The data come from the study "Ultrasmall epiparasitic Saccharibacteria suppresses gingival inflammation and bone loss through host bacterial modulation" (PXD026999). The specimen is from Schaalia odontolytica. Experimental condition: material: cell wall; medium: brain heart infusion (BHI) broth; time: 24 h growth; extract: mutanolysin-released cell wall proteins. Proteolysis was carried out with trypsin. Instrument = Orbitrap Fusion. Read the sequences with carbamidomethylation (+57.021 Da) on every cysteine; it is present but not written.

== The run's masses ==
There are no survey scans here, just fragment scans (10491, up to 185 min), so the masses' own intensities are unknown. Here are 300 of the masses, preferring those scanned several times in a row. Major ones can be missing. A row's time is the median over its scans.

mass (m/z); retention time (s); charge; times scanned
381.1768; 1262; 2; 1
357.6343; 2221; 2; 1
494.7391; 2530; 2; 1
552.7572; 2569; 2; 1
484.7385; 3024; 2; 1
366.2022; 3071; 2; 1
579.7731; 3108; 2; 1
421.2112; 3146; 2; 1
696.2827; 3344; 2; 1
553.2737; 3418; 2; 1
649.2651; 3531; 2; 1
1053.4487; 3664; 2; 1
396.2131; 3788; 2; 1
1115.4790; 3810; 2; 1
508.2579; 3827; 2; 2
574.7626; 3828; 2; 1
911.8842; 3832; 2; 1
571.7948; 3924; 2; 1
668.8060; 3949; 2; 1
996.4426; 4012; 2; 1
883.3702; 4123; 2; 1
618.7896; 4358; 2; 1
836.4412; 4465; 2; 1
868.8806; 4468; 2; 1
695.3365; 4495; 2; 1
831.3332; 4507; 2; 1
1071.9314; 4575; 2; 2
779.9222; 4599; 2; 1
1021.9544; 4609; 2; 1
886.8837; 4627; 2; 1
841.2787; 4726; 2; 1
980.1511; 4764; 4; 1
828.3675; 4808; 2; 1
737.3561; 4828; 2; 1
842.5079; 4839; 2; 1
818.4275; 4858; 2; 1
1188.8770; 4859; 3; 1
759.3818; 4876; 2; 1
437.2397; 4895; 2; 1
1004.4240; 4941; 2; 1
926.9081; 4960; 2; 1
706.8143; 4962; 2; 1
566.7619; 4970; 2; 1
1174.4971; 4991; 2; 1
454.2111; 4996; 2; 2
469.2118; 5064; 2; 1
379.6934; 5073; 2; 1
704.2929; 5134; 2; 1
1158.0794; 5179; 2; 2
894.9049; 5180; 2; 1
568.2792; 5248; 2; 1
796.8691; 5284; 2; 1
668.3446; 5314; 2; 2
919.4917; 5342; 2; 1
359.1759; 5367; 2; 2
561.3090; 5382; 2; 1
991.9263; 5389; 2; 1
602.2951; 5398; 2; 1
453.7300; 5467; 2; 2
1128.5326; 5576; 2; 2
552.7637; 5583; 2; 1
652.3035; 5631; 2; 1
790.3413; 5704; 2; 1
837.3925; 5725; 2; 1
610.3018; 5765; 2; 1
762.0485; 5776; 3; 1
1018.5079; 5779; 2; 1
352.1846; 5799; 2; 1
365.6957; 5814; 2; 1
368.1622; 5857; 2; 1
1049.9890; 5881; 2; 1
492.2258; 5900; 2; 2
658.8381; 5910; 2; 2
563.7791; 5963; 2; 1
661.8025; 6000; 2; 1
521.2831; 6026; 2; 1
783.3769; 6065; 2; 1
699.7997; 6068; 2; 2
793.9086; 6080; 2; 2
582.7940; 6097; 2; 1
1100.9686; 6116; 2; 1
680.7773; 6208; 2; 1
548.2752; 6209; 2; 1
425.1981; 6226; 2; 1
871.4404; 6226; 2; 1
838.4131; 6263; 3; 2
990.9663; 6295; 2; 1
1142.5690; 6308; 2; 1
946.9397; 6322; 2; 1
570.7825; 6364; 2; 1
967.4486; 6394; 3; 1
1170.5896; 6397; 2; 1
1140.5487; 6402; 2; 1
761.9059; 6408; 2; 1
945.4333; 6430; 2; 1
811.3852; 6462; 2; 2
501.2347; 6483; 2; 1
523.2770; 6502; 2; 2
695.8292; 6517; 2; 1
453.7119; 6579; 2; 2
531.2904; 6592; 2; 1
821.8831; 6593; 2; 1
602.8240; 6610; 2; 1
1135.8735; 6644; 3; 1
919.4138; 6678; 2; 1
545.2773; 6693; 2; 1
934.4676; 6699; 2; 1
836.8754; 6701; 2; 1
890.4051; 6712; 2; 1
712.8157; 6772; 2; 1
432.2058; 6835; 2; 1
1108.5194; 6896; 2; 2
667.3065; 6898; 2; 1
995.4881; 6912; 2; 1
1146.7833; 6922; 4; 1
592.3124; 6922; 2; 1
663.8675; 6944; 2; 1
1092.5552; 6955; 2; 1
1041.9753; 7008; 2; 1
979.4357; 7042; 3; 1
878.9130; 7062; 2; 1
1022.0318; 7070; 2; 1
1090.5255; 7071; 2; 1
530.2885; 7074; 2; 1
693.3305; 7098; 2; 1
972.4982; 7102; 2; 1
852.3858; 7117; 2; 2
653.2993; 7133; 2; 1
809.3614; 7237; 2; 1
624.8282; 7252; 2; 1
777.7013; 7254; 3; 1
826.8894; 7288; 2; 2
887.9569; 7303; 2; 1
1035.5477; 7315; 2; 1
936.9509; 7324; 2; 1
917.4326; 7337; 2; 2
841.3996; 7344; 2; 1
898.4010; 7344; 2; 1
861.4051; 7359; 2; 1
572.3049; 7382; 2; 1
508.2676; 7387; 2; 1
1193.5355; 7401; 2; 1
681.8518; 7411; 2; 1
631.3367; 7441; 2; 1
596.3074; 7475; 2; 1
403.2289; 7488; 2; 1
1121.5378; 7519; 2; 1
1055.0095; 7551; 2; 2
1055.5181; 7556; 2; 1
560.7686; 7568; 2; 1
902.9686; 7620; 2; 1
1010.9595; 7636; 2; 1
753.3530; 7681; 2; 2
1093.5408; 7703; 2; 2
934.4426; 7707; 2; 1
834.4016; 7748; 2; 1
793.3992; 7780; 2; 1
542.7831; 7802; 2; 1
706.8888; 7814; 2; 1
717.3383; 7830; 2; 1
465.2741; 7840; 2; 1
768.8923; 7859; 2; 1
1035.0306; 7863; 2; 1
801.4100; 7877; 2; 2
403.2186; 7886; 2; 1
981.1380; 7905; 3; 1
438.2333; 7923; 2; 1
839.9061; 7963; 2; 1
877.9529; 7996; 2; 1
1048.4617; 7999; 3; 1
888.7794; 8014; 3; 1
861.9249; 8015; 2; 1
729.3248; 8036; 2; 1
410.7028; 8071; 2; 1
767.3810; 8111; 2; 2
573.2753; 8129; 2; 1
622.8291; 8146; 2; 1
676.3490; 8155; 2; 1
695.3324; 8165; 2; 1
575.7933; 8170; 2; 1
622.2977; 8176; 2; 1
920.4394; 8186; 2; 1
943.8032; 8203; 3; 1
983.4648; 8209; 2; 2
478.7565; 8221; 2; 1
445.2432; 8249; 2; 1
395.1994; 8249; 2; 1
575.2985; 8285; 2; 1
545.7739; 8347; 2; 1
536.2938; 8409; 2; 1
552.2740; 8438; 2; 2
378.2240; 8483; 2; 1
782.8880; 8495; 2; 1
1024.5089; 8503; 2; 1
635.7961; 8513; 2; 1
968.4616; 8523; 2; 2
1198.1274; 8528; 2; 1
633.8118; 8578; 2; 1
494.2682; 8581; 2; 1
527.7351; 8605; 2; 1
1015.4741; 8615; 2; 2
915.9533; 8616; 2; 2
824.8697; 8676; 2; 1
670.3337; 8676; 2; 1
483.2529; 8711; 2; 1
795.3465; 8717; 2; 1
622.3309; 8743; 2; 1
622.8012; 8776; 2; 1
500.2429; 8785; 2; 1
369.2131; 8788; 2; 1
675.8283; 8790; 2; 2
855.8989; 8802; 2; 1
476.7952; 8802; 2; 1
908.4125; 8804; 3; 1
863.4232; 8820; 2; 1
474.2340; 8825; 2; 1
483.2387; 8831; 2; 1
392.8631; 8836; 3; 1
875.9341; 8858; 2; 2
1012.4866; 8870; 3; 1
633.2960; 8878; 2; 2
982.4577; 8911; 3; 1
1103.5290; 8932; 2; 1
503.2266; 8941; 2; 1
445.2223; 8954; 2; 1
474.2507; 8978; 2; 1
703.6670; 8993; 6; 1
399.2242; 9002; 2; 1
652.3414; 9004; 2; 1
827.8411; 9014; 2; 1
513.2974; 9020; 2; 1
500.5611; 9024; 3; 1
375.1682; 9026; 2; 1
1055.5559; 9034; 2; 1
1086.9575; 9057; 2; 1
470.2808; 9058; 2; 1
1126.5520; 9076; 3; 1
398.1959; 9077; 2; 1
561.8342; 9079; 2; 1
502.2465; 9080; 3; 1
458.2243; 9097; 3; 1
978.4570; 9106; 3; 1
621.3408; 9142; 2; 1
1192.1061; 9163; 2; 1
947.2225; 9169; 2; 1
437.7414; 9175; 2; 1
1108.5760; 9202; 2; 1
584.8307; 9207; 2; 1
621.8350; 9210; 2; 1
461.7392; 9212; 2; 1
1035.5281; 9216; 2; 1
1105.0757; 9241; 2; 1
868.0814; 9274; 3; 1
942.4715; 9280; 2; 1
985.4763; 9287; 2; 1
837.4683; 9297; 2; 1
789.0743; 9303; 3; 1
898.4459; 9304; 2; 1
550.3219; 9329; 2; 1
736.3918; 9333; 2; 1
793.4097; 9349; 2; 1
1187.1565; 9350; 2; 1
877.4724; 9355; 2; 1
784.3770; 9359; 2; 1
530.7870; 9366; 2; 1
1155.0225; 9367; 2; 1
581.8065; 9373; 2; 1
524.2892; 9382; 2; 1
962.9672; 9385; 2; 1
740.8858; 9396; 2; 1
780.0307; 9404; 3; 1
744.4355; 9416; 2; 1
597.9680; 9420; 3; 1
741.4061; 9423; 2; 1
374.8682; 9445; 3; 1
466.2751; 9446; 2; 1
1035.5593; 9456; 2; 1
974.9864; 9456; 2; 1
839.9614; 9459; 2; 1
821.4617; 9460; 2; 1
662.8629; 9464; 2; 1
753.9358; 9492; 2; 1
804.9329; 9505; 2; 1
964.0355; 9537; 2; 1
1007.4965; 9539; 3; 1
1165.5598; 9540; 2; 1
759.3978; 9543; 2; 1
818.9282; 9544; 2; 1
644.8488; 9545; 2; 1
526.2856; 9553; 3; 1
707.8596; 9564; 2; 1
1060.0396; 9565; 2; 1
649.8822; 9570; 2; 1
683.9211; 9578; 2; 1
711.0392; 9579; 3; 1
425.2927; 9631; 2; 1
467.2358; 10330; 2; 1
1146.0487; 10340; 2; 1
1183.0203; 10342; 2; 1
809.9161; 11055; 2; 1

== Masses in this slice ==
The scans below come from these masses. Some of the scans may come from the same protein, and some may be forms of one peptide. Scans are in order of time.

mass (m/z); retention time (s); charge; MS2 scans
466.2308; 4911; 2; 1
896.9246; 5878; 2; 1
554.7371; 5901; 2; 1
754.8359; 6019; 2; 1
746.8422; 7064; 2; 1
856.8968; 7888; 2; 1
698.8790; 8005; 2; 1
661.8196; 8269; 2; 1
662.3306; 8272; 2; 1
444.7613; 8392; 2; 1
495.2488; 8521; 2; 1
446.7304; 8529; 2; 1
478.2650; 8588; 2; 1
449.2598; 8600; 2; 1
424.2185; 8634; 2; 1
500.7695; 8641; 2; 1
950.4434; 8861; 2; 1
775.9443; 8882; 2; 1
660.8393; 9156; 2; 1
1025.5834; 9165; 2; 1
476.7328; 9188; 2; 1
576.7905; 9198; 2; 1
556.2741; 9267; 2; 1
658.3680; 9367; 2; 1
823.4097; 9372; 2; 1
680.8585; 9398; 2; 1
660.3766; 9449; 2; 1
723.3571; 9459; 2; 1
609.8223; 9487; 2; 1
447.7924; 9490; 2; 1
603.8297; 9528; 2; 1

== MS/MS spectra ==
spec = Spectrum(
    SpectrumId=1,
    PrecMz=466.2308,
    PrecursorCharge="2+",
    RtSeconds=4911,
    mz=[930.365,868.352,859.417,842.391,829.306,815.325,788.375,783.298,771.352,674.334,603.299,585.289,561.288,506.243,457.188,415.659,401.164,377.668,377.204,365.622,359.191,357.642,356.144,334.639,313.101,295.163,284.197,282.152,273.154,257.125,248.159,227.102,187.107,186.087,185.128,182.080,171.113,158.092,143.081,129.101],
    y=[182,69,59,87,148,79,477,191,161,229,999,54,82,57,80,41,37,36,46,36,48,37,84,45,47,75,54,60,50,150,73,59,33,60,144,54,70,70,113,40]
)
Assigned peaks:
  129.101 y1-H2O
  143.081 b2
  158.092 int. AN-CO
  186.087 int. AN
  227.102 int. PE
  248.159 y2
  257.125 b3
  356.144 int. PEE
  359.191 y3-H2O
  377.204 y3
  506.243 y4
  585.289 y5-H2O
  603.299 y5
  674.334 y6
  771.352 y7-NH3
  788.375 y7
  842.391 y8-NH3
  859.417 y8
Matches:
#1 AANAPEETK with an M+1 precursor: 0.99

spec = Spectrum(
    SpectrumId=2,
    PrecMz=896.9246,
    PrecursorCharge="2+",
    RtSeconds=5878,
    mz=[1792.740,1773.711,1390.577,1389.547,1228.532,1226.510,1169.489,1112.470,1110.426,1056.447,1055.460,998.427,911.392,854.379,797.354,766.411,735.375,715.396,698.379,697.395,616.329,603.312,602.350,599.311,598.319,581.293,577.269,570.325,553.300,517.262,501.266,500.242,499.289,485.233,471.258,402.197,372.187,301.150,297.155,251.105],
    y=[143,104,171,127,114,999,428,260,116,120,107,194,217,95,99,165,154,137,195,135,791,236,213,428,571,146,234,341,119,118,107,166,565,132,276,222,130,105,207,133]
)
Assigned peaks:
  251.105 y2
  297.155 b3-H2O
  372.187 b4
  471.258 b5
  553.300 b6-NH3
  570.325 b6
  1110.426 y13
Matches:
#1 VSQGVVIGDGSDVGGGASTM: 0.90

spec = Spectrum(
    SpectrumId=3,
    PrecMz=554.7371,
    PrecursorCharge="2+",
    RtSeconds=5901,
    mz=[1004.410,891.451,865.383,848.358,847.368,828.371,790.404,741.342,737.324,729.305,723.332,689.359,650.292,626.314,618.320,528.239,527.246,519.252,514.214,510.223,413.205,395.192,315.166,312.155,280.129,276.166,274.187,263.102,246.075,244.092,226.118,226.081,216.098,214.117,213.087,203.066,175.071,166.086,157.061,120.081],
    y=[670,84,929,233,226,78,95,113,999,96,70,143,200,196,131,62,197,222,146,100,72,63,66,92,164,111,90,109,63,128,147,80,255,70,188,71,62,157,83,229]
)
Assigned peaks:
  216.098 a2
  226.081 b2-H2O
  244.092 b2
  276.166 y2
  519.252 y4
  650.292 y5
  737.324 y6
  847.368 y7-H2O
  848.358 y7-NH3
  865.383 y7
Matches:
#1 NEQSMNETR: 0.99

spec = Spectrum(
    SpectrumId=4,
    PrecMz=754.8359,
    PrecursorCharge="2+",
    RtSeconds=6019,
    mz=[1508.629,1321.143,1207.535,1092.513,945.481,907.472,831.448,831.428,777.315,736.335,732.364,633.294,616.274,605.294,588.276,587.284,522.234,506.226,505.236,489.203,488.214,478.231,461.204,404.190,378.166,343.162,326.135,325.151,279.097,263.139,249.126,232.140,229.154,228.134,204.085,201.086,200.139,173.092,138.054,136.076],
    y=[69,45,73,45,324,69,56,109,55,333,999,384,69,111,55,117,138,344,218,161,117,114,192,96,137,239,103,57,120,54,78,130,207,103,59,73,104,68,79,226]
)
Assigned peaks:
  173.092 a2
  200.139 int. VQ-CO
  201.086 b2
  228.134 int. VQ
  232.140 y2
  404.190 y4
  488.214 y5-NH3
  505.236 y5
  616.274 y6-NH3
  633.294 y6
  732.364 y7
  777.315 b7
  831.428 y8
  945.481 y9
  1092.513 y10
  1207.535 y11
Matches:
#1 AETDM(ox)NVVQTGDGR: 0.99

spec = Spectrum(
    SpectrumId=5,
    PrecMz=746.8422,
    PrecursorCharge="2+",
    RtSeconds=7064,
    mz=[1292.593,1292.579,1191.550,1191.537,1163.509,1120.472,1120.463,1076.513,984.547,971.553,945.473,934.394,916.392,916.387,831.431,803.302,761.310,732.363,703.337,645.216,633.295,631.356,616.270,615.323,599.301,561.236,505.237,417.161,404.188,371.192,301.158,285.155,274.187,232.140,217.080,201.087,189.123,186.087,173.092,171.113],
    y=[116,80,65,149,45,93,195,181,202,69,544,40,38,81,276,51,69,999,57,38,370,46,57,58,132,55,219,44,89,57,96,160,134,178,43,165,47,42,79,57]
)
Against scan 4, this peptide measures about 15.99 Da lighter. Shared peaks include that scan's b2, y2, y4, y5, y6, y7, y8 and y9. Shifted by that mass: scan 4's b7 to 761.310, y10 to 1076.513, y11 to 1191.537.
Assigned peaks:
  173.092 a2
  201.087 b2
  217.080 int. TD
  232.140 y2
  404.188 y4
  417.161 b4
  505.237 y5
  616.270 y6-NH3
  633.295 y6
  645.216 b6-NH3
  732.363 y7
  761.310 b7
  831.431 y8
  945.473 y9
  1076.513 y10
  1191.537 y11
  1292.593 y12
Matches:
#1 AETDMNVVQTGDGR: 0.99

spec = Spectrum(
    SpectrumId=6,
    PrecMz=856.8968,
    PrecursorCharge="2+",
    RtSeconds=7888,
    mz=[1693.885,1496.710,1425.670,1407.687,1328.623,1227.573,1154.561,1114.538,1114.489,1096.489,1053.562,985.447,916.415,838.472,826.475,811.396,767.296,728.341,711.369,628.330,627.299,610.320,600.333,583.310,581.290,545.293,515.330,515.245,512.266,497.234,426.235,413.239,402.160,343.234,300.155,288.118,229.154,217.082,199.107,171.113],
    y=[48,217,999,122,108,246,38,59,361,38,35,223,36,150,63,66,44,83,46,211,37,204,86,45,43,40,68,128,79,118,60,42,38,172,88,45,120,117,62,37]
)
Assigned peaks:
  171.113 int. PT-CO
  199.107 int. PT
  217.082 b2
  288.118 b3
  512.266 y4
  581.290 b6-H2O
  627.299 y5
  728.341 b7
  985.447 b9
  1096.489 y9-H2O
  1114.489 y9
  1227.573 y10
  1328.623 y11
  1425.670 y12
  1496.710 y13
Matches:
#1 SEAPTLEEQTDTYTK: 0.99

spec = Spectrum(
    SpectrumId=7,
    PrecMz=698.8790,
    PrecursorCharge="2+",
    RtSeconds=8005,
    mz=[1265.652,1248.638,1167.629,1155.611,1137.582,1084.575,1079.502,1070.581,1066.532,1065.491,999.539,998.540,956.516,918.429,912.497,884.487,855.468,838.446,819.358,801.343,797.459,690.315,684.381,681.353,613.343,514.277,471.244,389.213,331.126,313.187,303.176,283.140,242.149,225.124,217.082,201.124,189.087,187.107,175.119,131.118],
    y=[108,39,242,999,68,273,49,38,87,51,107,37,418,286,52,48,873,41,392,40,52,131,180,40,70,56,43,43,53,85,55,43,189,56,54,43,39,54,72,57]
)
Assigned peaks:
  175.119 y1
  225.124 b2-NH3
  242.149 b2
  313.187 b3
  389.213 y3
  681.353 int. PQQIVD
  838.446 y7-NH3
  855.468 y7
  956.516 y8
  1084.575 y9
  1155.611 y10
  1265.652 y11-H2O
Matches:
#1 IQAQTPQQIVDR: 0.99

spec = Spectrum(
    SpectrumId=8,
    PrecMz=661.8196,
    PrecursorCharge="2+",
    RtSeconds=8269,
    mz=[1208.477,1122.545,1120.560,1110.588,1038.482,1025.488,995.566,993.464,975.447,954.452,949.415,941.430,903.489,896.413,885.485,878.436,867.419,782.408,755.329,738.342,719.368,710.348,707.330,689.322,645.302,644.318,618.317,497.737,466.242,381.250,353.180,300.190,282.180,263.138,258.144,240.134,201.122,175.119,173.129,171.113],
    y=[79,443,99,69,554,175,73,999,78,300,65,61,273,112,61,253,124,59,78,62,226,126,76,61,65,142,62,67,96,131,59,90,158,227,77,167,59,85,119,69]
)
Assigned peaks:
  175.119 y1
  240.134 b3-H2O
  258.144 b3
  738.342 y6
  896.413 y8
  975.447 y9-H2O
  993.464 y9
Matches:
#1 ASVAPGTTDEAFR with an M+1 precursor: 0.75

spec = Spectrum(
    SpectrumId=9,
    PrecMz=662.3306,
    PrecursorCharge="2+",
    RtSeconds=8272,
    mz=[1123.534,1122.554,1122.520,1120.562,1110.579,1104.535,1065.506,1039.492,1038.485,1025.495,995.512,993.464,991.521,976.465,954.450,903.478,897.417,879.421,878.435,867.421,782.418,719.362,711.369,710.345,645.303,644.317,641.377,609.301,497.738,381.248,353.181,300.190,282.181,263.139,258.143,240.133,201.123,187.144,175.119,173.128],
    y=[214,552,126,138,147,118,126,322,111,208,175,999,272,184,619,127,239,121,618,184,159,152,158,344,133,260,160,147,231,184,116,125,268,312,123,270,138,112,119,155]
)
Assigned peaks:
  175.119 y1
  240.133 b3-H2O
  258.143 b3
  993.464 y9
Matches:
#1 ASVAPGTTDEAFR with an M+2 precursor: 0.50

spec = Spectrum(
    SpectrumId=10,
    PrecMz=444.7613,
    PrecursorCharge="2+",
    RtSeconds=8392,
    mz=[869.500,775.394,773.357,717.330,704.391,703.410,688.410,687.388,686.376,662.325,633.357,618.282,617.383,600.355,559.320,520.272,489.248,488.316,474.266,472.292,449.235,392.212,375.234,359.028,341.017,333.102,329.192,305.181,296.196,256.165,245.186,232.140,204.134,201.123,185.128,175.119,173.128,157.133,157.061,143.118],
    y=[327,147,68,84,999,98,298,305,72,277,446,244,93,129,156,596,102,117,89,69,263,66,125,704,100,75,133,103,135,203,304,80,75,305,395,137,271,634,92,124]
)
Assigned peaks:
  157.133 a2
  185.128 b2
  204.134 y2
  256.165 b3
  305.181 y3
  392.212 y4
  449.235 y5
  520.272 y6
  633.357 y7
  686.376 y8-H2O
  704.391 y8
Matches:
#1 ALALAGSTGK: 0.99

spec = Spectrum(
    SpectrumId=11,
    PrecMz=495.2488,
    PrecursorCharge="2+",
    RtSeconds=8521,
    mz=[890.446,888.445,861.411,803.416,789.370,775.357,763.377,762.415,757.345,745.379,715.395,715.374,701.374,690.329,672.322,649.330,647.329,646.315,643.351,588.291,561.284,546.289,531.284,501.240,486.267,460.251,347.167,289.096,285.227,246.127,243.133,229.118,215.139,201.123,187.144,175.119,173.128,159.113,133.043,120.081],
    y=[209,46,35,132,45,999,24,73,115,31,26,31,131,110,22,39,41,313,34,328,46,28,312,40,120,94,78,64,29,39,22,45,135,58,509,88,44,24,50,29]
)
Assigned peaks:
  175.119 y1
  187.144 a2
  215.139 b2
  243.133 int. LE
  347.167 y3
  460.251 y4
  531.284 y5
  646.315 y6
  757.345 y7-H2O
  775.357 y7
  888.445 y8
Matches:
#1 TLEDAIGDR: 0.99

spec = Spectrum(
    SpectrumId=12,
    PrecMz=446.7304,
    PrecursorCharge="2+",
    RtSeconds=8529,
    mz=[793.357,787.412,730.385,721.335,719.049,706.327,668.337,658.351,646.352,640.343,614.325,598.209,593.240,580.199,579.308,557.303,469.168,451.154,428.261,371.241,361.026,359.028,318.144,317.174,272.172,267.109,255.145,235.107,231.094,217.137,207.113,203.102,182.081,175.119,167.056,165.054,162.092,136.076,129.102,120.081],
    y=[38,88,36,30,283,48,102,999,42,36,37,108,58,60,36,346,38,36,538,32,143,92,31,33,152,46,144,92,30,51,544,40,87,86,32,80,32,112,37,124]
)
Assigned peaks:
  120.081 immonium F
  175.119 y1
  207.113 a2
  235.107 b2
  255.145 y2-NH3
  272.172 y2
  318.144 b3-H2O
  371.241 y3
  428.261 y4
  557.303 y5
  640.343 y6-H2O
  658.351 y6
  787.412 y7-H2O
Matches:
#1 SFTEGVPR: 0.99

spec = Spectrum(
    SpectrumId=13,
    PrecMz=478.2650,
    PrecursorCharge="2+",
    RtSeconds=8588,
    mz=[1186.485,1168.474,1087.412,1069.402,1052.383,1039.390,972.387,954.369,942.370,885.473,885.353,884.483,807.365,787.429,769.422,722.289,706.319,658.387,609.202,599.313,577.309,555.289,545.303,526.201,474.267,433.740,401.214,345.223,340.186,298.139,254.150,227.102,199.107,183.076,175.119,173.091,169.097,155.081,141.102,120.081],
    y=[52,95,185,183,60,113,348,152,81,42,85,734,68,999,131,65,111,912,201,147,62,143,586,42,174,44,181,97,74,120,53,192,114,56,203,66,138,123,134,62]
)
Assigned peaks:
  141.102 a2
  169.097 b2
  175.119 y1
  199.107 int. PE-CO
  227.102 int. PE
  298.139 b3
  340.186 int. PEL
  345.223 y3
  433.740 y8-H2O²⁺
  474.267 y4
  545.303 y5
  658.387 y6
  769.422 y7-H2O
  787.429 y7
  884.483 y8
Matches:
#1 APELAEAVR: 0.99

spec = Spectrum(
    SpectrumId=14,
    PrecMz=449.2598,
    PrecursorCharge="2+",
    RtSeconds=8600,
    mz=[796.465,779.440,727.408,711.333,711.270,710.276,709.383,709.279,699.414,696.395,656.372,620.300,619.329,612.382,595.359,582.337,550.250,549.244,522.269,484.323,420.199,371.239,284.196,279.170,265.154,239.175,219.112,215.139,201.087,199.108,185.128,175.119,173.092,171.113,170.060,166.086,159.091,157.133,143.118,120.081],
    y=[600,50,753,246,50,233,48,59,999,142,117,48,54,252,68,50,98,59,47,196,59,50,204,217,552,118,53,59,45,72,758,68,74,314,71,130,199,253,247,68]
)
Assigned peaks:
  171.113 a2
  199.108 b2
  215.139 y2
  371.239 y3
  484.323 y4
  582.337 int. PSQLR
  595.359 y5-NH3
  612.382 y5
  699.414 y6
  779.440 y7-NH3
  796.465 y7
Matches:
#1 TPSQLRPV: 0.99

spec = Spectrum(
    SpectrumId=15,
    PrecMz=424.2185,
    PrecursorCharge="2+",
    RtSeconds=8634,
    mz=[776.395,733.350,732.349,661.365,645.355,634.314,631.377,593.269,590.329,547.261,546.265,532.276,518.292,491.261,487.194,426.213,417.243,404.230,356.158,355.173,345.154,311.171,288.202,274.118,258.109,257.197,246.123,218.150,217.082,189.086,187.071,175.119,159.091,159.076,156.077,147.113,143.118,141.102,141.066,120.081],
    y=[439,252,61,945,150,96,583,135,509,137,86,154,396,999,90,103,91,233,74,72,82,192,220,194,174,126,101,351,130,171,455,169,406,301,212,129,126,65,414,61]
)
Assigned peaks:
  147.113 y1
  159.076 a2
  159.091 immonium W
  187.071 b2
  218.150 y2
  246.123 int. SW-CO
  258.109 b3
  274.118 int. SW
  345.154 int. SWA
  404.230 y3
  491.261 y4
  590.329 y5
  661.365 y6
  776.395 y7
Matches:
#1 ADAVSWAK: 0.99

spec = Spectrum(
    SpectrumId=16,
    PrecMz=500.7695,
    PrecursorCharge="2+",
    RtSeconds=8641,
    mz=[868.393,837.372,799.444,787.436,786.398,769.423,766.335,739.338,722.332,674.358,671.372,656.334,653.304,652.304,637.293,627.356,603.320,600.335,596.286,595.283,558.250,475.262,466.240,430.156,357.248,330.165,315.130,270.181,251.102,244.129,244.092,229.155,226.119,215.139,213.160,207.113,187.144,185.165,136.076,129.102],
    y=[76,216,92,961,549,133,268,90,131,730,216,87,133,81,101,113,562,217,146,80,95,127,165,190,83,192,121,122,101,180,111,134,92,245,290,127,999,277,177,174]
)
Assigned peaks:
  187.144 a2
  215.139 b2
  229.155 y2
  244.092 int. DAG
  315.130 int. DAGA
  330.165 b3
  357.248 y3
  600.335 y6
  671.372 y7
  786.398 y8
Matches:
#1 TLDAGADKPL: 0.99

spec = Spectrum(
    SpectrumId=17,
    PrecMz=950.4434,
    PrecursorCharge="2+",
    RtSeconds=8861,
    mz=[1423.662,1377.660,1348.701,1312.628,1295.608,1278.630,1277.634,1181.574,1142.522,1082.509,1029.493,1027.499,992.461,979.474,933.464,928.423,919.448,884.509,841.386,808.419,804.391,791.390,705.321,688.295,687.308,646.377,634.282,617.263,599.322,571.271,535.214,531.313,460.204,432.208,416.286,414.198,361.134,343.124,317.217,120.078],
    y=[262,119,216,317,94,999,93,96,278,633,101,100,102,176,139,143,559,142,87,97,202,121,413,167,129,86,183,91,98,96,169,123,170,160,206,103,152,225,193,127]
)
Assigned peaks:
  120.078 immonium F
  361.134 int. SDGT
  791.390 y7
  919.448 y9
  1082.509 y10
  1181.574 y11
  1278.630 y12
Matches:
#1 FSDGTNPVYGALEEGSTR: 0.90

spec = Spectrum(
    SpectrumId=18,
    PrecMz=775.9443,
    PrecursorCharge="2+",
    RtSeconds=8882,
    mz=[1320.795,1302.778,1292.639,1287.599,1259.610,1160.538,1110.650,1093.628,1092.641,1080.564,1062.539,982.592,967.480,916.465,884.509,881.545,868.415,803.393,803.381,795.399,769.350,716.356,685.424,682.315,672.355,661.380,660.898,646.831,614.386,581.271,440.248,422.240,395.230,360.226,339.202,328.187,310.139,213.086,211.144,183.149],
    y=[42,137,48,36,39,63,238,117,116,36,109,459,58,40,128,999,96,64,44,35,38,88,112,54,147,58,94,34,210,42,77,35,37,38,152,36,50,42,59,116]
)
Assigned peaks:
  183.149 int. PI-CO
  211.144 int. PI
  213.086 b2-H2O
  310.139 b3-H2O
  339.202 int. PIQ
  440.248 int. TPIQ
  614.386 y6
  660.898 y13²⁺
  685.424 y7
  881.545 y9
  982.592 y10
  1092.641 y11-H2O
  1093.628 y11-NH3
  1110.650 y11
  1302.778 y13-H2O
  1320.795 y13
Matches:
#1 ETPIQTPVAPTVGLK: 0.90

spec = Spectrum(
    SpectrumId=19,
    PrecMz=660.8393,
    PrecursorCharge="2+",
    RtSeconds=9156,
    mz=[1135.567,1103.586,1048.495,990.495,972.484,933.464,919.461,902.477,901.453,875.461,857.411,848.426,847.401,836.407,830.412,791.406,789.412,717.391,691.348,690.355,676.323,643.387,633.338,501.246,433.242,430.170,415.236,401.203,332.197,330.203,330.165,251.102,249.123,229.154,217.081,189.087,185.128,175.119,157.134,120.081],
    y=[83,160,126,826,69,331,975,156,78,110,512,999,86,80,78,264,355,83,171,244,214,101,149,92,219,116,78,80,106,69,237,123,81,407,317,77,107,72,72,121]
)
Assigned peaks:
  175.119 y1
  251.102 b2
  857.411 y9
  902.477 b9
Matches:
#1 SYIVPGLGDAGDR with an M+1 precursor: 0.40

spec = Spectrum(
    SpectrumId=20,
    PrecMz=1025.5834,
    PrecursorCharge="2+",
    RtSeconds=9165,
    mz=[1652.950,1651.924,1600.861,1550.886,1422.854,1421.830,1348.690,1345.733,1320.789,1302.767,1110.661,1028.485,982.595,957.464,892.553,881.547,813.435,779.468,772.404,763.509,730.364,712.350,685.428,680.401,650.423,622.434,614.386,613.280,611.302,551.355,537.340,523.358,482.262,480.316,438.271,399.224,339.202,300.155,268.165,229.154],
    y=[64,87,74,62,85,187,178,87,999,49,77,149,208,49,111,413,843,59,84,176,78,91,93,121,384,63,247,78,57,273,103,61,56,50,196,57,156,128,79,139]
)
Compared with scan 18, this peptide measures about 499.28 Da heavier. Shared peaks include that scan's y6, y7, y9, y10, y11 and y13.
Assigned peaks:
  268.165 int. PVA
  300.155 b3
  339.202 int. PIQ
  399.224 b4
  482.262 b5-H2O
  611.302 b6-H2O
  614.386 y6
  685.428 y7
  712.350 b7-H2O
  730.364 b7
  881.547 y9
  982.595 y10
  1110.661 y11
  1302.767 y13-H2O
  1320.789 y13
  1348.690 b13-NH3
  1421.830 y14
  1550.886 y15
  1651.924 y16
Matches:
#1 EVAVTETPIQTPVAPTVGLK: 0.90

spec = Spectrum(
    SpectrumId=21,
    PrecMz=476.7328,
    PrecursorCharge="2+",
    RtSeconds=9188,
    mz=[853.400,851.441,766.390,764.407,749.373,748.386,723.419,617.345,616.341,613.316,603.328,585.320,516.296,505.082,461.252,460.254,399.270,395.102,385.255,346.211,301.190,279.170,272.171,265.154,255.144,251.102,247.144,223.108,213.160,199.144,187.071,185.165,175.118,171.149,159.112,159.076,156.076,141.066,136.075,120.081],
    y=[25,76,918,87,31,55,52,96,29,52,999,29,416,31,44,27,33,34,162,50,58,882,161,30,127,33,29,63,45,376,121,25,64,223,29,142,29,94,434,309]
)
Assigned peaks:
  136.075 immonium Y
  159.076 a2
  175.118 y1
  187.071 b2
  223.108 int. YS-CO
  251.102 int. YS
  255.144 y2-NH3
  272.171 y2
  385.255 y3
  516.296 y4
  585.320 y5-H2O
  603.328 y5
  748.386 y6-H2O
  766.390 y6
Matches:
#1 GEYSMLPR: 0.99

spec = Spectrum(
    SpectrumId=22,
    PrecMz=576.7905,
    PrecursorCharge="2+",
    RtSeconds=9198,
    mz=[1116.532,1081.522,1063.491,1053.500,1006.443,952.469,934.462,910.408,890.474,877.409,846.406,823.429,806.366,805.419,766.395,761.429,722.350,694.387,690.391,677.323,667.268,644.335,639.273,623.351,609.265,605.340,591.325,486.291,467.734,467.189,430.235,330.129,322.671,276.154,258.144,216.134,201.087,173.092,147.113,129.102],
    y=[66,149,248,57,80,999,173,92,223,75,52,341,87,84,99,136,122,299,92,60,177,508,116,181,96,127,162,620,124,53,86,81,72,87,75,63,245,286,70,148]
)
Assigned peaks:
  258.144 b3
  467.734 y8-H2O²⁺
  766.395 y6
  877.409 y7-H2O
  934.462 y8-H2O
  952.469 y8
  1053.500 y9
Matches:
#1 VTGEYSMLPR: 0.65
#2 ISEETGIEFK: 0.15
The evidence is split between these peptides.

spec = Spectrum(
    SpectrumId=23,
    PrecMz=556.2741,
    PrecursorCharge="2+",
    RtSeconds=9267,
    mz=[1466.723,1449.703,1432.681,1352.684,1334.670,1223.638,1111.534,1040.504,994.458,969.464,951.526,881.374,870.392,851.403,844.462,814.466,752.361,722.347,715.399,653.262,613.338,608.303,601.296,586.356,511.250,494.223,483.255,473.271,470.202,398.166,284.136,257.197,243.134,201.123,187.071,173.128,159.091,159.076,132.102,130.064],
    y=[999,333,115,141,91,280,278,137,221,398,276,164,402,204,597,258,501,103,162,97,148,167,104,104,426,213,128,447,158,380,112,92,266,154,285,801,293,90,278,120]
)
Assigned peaks:
  722.347 b7
  870.392 y7
  969.464 y8
  1040.504 y9
  1111.534 precursor
Matches:
#1 AAVDDHLNEK: 0.70

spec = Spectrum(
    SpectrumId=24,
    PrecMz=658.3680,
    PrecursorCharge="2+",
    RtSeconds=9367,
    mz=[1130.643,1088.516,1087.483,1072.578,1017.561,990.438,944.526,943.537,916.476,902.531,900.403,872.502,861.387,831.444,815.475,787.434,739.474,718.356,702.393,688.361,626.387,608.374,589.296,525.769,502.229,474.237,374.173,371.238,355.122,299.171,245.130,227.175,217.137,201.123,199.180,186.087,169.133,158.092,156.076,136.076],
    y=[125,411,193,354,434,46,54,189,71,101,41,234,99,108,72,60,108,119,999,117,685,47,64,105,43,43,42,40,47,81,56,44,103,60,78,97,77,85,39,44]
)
Assigned peaks:
  136.076 immonium Y
  158.092 a2
  186.087 b2
  299.171 b3
  608.374 y6-H2O
  626.387 y6
  739.474 y7
  902.531 y8
  1017.561 y9
  1130.643 y10
Matches:
#1 NAIDYLPPATLK: 0.90

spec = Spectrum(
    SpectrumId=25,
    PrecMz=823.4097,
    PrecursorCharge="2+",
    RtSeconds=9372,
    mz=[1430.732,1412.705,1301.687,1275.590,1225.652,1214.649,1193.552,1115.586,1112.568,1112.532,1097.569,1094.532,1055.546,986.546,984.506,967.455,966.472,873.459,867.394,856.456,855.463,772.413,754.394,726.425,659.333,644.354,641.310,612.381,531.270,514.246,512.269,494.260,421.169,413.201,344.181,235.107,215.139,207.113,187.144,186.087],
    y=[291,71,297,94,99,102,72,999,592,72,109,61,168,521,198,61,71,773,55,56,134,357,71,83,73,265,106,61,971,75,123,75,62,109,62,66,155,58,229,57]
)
Assigned peaks:
  207.113 a2
  235.107 b2
  421.169 b4
  612.381 y6
  726.425 y7
  855.463 y8
  984.506 y9
  1055.546 y10
  1112.568 y11
  1225.652 y12
Matches:
#1 SFADLGAEENPALGVR: 0.99

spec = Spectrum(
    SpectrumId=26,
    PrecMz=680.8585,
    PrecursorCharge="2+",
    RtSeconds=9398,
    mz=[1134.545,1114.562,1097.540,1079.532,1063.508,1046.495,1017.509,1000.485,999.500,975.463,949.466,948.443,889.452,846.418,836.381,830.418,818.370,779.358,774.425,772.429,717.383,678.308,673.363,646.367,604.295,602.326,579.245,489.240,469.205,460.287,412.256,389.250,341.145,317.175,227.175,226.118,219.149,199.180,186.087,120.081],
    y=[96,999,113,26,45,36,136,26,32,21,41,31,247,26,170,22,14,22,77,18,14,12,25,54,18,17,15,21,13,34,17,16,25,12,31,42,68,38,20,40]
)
Assigned peaks:
  199.180 a2
  227.175 b2
  412.256 b4
  579.245 y5
  678.308 y6
  779.358 y7
  818.370 y8-H2O
  836.381 y8
  949.466 y9
  1063.508 y10
  1134.545 y11
Matches:
#1 LLANIGTVDDAMK: 0.99
Looks chimeric with: FVPQDQWATLR (2+), giving y3 389.250, y4 460.287, y5 646.367, y6 774.425, y7 889.452, y8 1017.509, y9 1114.562

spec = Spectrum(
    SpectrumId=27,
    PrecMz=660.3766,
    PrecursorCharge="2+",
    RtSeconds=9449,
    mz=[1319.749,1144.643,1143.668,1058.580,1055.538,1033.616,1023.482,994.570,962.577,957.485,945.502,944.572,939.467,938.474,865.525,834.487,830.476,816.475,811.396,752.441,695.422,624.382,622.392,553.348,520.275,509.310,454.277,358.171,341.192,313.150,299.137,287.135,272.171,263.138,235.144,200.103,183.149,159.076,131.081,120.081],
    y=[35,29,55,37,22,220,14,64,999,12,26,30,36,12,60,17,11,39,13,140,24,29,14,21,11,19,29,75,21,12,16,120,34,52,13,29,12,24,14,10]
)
Assigned peaks:
  131.081 a2
  159.076 b2
  200.103 int. AQ
  287.135 b3
  341.192 y3
  358.171 b4
  454.277 y4
  509.310 int. PLGAAV
  553.348 y5
  624.382 y6
  695.422 y7
  752.441 y8
  865.525 y9
  962.577 y10
  1033.616 y11
  1144.643 y12-NH3
  1319.749 precursor
Matches:
#1 SAQAPLGAAVIGHK: 0.99

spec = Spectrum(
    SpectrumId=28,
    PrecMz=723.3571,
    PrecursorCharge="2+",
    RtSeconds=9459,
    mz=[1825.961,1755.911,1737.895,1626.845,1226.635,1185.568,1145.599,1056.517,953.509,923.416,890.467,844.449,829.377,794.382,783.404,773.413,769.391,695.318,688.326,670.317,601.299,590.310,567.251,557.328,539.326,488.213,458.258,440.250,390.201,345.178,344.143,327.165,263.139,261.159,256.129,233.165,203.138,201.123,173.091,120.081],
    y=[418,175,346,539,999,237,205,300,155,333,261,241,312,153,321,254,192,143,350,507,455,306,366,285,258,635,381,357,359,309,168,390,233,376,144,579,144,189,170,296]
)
Assigned peaks:
  120.081 immonium F
  233.165 a2
  261.159 b2
  263.139 y2
  390.201 b3
  829.377 y8
  1056.517 y10
  1185.568 y11
Matches:
#1 FIEVQGTAEHAPF: 0.70

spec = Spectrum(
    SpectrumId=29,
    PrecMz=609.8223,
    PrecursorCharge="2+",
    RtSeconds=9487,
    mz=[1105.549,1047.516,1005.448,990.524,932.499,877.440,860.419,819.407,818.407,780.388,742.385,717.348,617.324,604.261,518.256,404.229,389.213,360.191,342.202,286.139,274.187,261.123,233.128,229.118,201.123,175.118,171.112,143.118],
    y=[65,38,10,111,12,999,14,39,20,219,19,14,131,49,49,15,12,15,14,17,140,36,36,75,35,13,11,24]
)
Assigned peaks:
  175.118 y1
  201.123 a2
  229.118 b2
  233.128 int. PY-CO
  261.123 int. PY
  274.187 y2
  342.202 b3
  360.191 int. PYV
  389.213 y3
  518.256 y4
  604.261 int. PYVED
  617.324 y5
  780.388 y6
  860.419 y7-NH3
  877.440 y7
  990.524 y8
  1105.549 y9
Matches:
#1 LDLPYVEDVR: 0.99

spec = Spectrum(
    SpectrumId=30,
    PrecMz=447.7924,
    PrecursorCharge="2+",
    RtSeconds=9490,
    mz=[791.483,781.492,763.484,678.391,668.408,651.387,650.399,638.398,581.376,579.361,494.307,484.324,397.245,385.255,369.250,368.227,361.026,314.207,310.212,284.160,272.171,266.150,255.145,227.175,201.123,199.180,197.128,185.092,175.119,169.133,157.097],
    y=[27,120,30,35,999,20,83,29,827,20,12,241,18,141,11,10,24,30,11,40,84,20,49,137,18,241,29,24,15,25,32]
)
Assigned peaks:
  157.097 int. SP-CO
  169.133 int. PV-CO
  175.119 y1
  185.092 int. SP
  197.128 int. PV
  199.180 a2
  201.123 int. LS
  227.175 b2
  255.145 y2-NH3
  266.150 int. SPV-H2O
  272.171 y2
  284.160 int. SPV
  310.212 int. PVI
  314.207 b3
  368.227 y3-NH3
  385.255 y3
  397.245 int. LSPV
  484.324 y4
  581.376 y5
  650.399 y6-H2O
  651.387 y6-NH3
  668.408 y6
  763.484 y7-H2O
  781.492 y7
Matches:
#1 LLSPVIPR: 0.99

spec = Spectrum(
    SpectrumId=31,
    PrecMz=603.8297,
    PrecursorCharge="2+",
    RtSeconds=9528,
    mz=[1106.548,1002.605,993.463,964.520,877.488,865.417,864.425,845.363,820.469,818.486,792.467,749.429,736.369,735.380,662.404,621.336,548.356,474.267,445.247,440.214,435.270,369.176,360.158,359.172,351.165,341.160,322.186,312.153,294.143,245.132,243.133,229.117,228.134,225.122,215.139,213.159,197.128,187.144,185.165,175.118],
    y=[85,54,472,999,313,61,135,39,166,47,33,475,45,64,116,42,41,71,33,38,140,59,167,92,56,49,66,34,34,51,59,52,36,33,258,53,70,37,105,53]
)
Assigned peaks:
  175.118 y1
  215.139 a2
  225.122 b2-H2O
  228.134 int. NI
  243.133 b2
  312.153 b3-H2O
  322.186 y2
  369.176 b4-H2O
  435.270 y3
  440.214 b5-H2O
  548.356 y4
  662.404 y5
  749.429 y6
  820.469 y7
  877.488 y8
  964.520 y9
Matches:
#1 ELSGASNILFR: 0.99

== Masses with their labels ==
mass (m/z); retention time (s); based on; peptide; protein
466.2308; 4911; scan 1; AANAPEETK with an M+1 precursor; Phosphoenolpyruvate-protein phosphotransferase (A0A0V8RS65)
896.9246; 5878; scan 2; VSQGVVIGDGSDVGGGASTM; dapD
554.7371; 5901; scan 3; NEQSMNETR; greA
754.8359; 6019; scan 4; AETDM(ox)NVVQTGDGR; rph
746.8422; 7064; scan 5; AETDMNVVQTGDGR; rph
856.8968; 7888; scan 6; SEAPTLEEQTDTYTK; Phosphoenolpyruvate-protein phosphotransferase (A0A0V8RS65)
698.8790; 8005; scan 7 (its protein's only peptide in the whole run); IQAQTPQQIVDR; uvrA (rests on one peptide)
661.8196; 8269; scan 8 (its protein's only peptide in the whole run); ASVAPGTTDEAFR with an M+1 precursor (uncertain); pheA, if the peptide is right (rests on one peptide)
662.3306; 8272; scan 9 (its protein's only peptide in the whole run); ASVAPGTTDEAFR with an M+2 precursor (only a guess); pheA, if the peptide is right (rests on one peptide)
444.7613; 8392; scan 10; ALALAGSTGK; Phosphoenolpyruvate-protein phosphotransferase (A0A0V8RS65)
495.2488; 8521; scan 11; TLEDAIGDR; upp
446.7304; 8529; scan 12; SFTEGVPR; rph
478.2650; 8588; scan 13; APELAEAVR; Flavin reductase (A0A0V8RRS2)
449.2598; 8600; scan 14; TPSQLRPV; rph
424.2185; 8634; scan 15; ADAVSWAK; rph
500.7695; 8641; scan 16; TLDAGADKPL; Phosphoenolpyruvate-protein phosphotransferase (A0A0V8RS65)
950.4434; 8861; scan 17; FSDGTNPVYGALEEGSTR; DUF2437 domain-containing protein (A0A857A846)
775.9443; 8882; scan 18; ETPIQTPVAPTVGLK; upp
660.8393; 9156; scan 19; SYIVPGLGDAGDR with an M+1 precursor (only a guess); upp, if the peptide is right
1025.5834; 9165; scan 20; EVAVTETPIQTPVAPTVGLK; upp
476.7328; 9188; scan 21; GEYSMLPR; rph
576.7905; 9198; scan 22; VTGEYSMLPR (uncertain); rph, if the peptide is right
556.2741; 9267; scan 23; AAVDDHLNEK (uncertain); upp, if the peptide is right
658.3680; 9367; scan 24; NAIDYLPPATLK; Flavin reductase (A0A0V8RRS2)
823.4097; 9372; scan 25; SFADLGAEENPALGVR; Phosphoenolpyruvate-protein phosphotransferase (A0A0V8RS65)
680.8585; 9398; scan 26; LLANIGTVDDAMK; Phosphoenolpyruvate-protein phosphotransferase (A0A0V8RS65)
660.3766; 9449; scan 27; SAQAPLGAAVIGHK; greA
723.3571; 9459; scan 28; FIEVQGTAEHAPF (uncertain); rph, if the peptide is right
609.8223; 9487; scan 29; LDLPYVEDVR; rph
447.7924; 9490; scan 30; LLSPVIPR; DUF2437 domain-containing protein (A0A857A846)
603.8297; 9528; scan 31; ELSGASNILFR; dapD

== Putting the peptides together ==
- Scans 1, 6, 10, 16, 25 and 26: 6 peptides of Phosphoenolpyruvate-protein phosphotransferase (APY09_04905, A0A0V8RS65). These scans cover residues 62-70, 244-253, 264-276, 298-312 and 326-351 of its 560 residues.
- Scans 2 and 31: 2 peptides of 2,3,4,5-tetrahydropyridine-2,6-dicarboxylate N-succinyltransferase (dapD, A0A0V8RXQ9). These scans cover residues 195-214 and 279-289 of its 318 residues.
- Scans 3 and 27: 2 peptides of Transcription elongation factor GreA (greA, A0A0V8S095). These scans cover residues 54-62 and 119-132 of its 159 residues.
- Scans 4, 5, 12, 14, 15, 21 and 29: 6 peptides of Ribonuclease PH (rph, A0A857A941). These scans cover residues 12-19, 47-54, 66-73, 143-150 and 180-203 of its 255 residues. Scans 22 and 28 may belong here too.
- Scans 11, 18 and 20: 3 peptides of Uracil phosphoribosyltransferase (upp, A0A0V8RZD4). These scans cover residues 46-65 and 168-176 of its 212 residues. Scans 19 and 23 may belong here too.
- Scans 13 and 24: 2 peptides of Flavin reductase (APY09_04840, A0A0V8RRS2). These scans cover residues 59-67 and 95-106 of its 174 residues.
- Scans 17 and 30: 2 peptides of DUF2437 domain-containing protein (FOC40_07850, A0A857A846). These scans cover residues 6-23 and 50-57 of its 255 residues.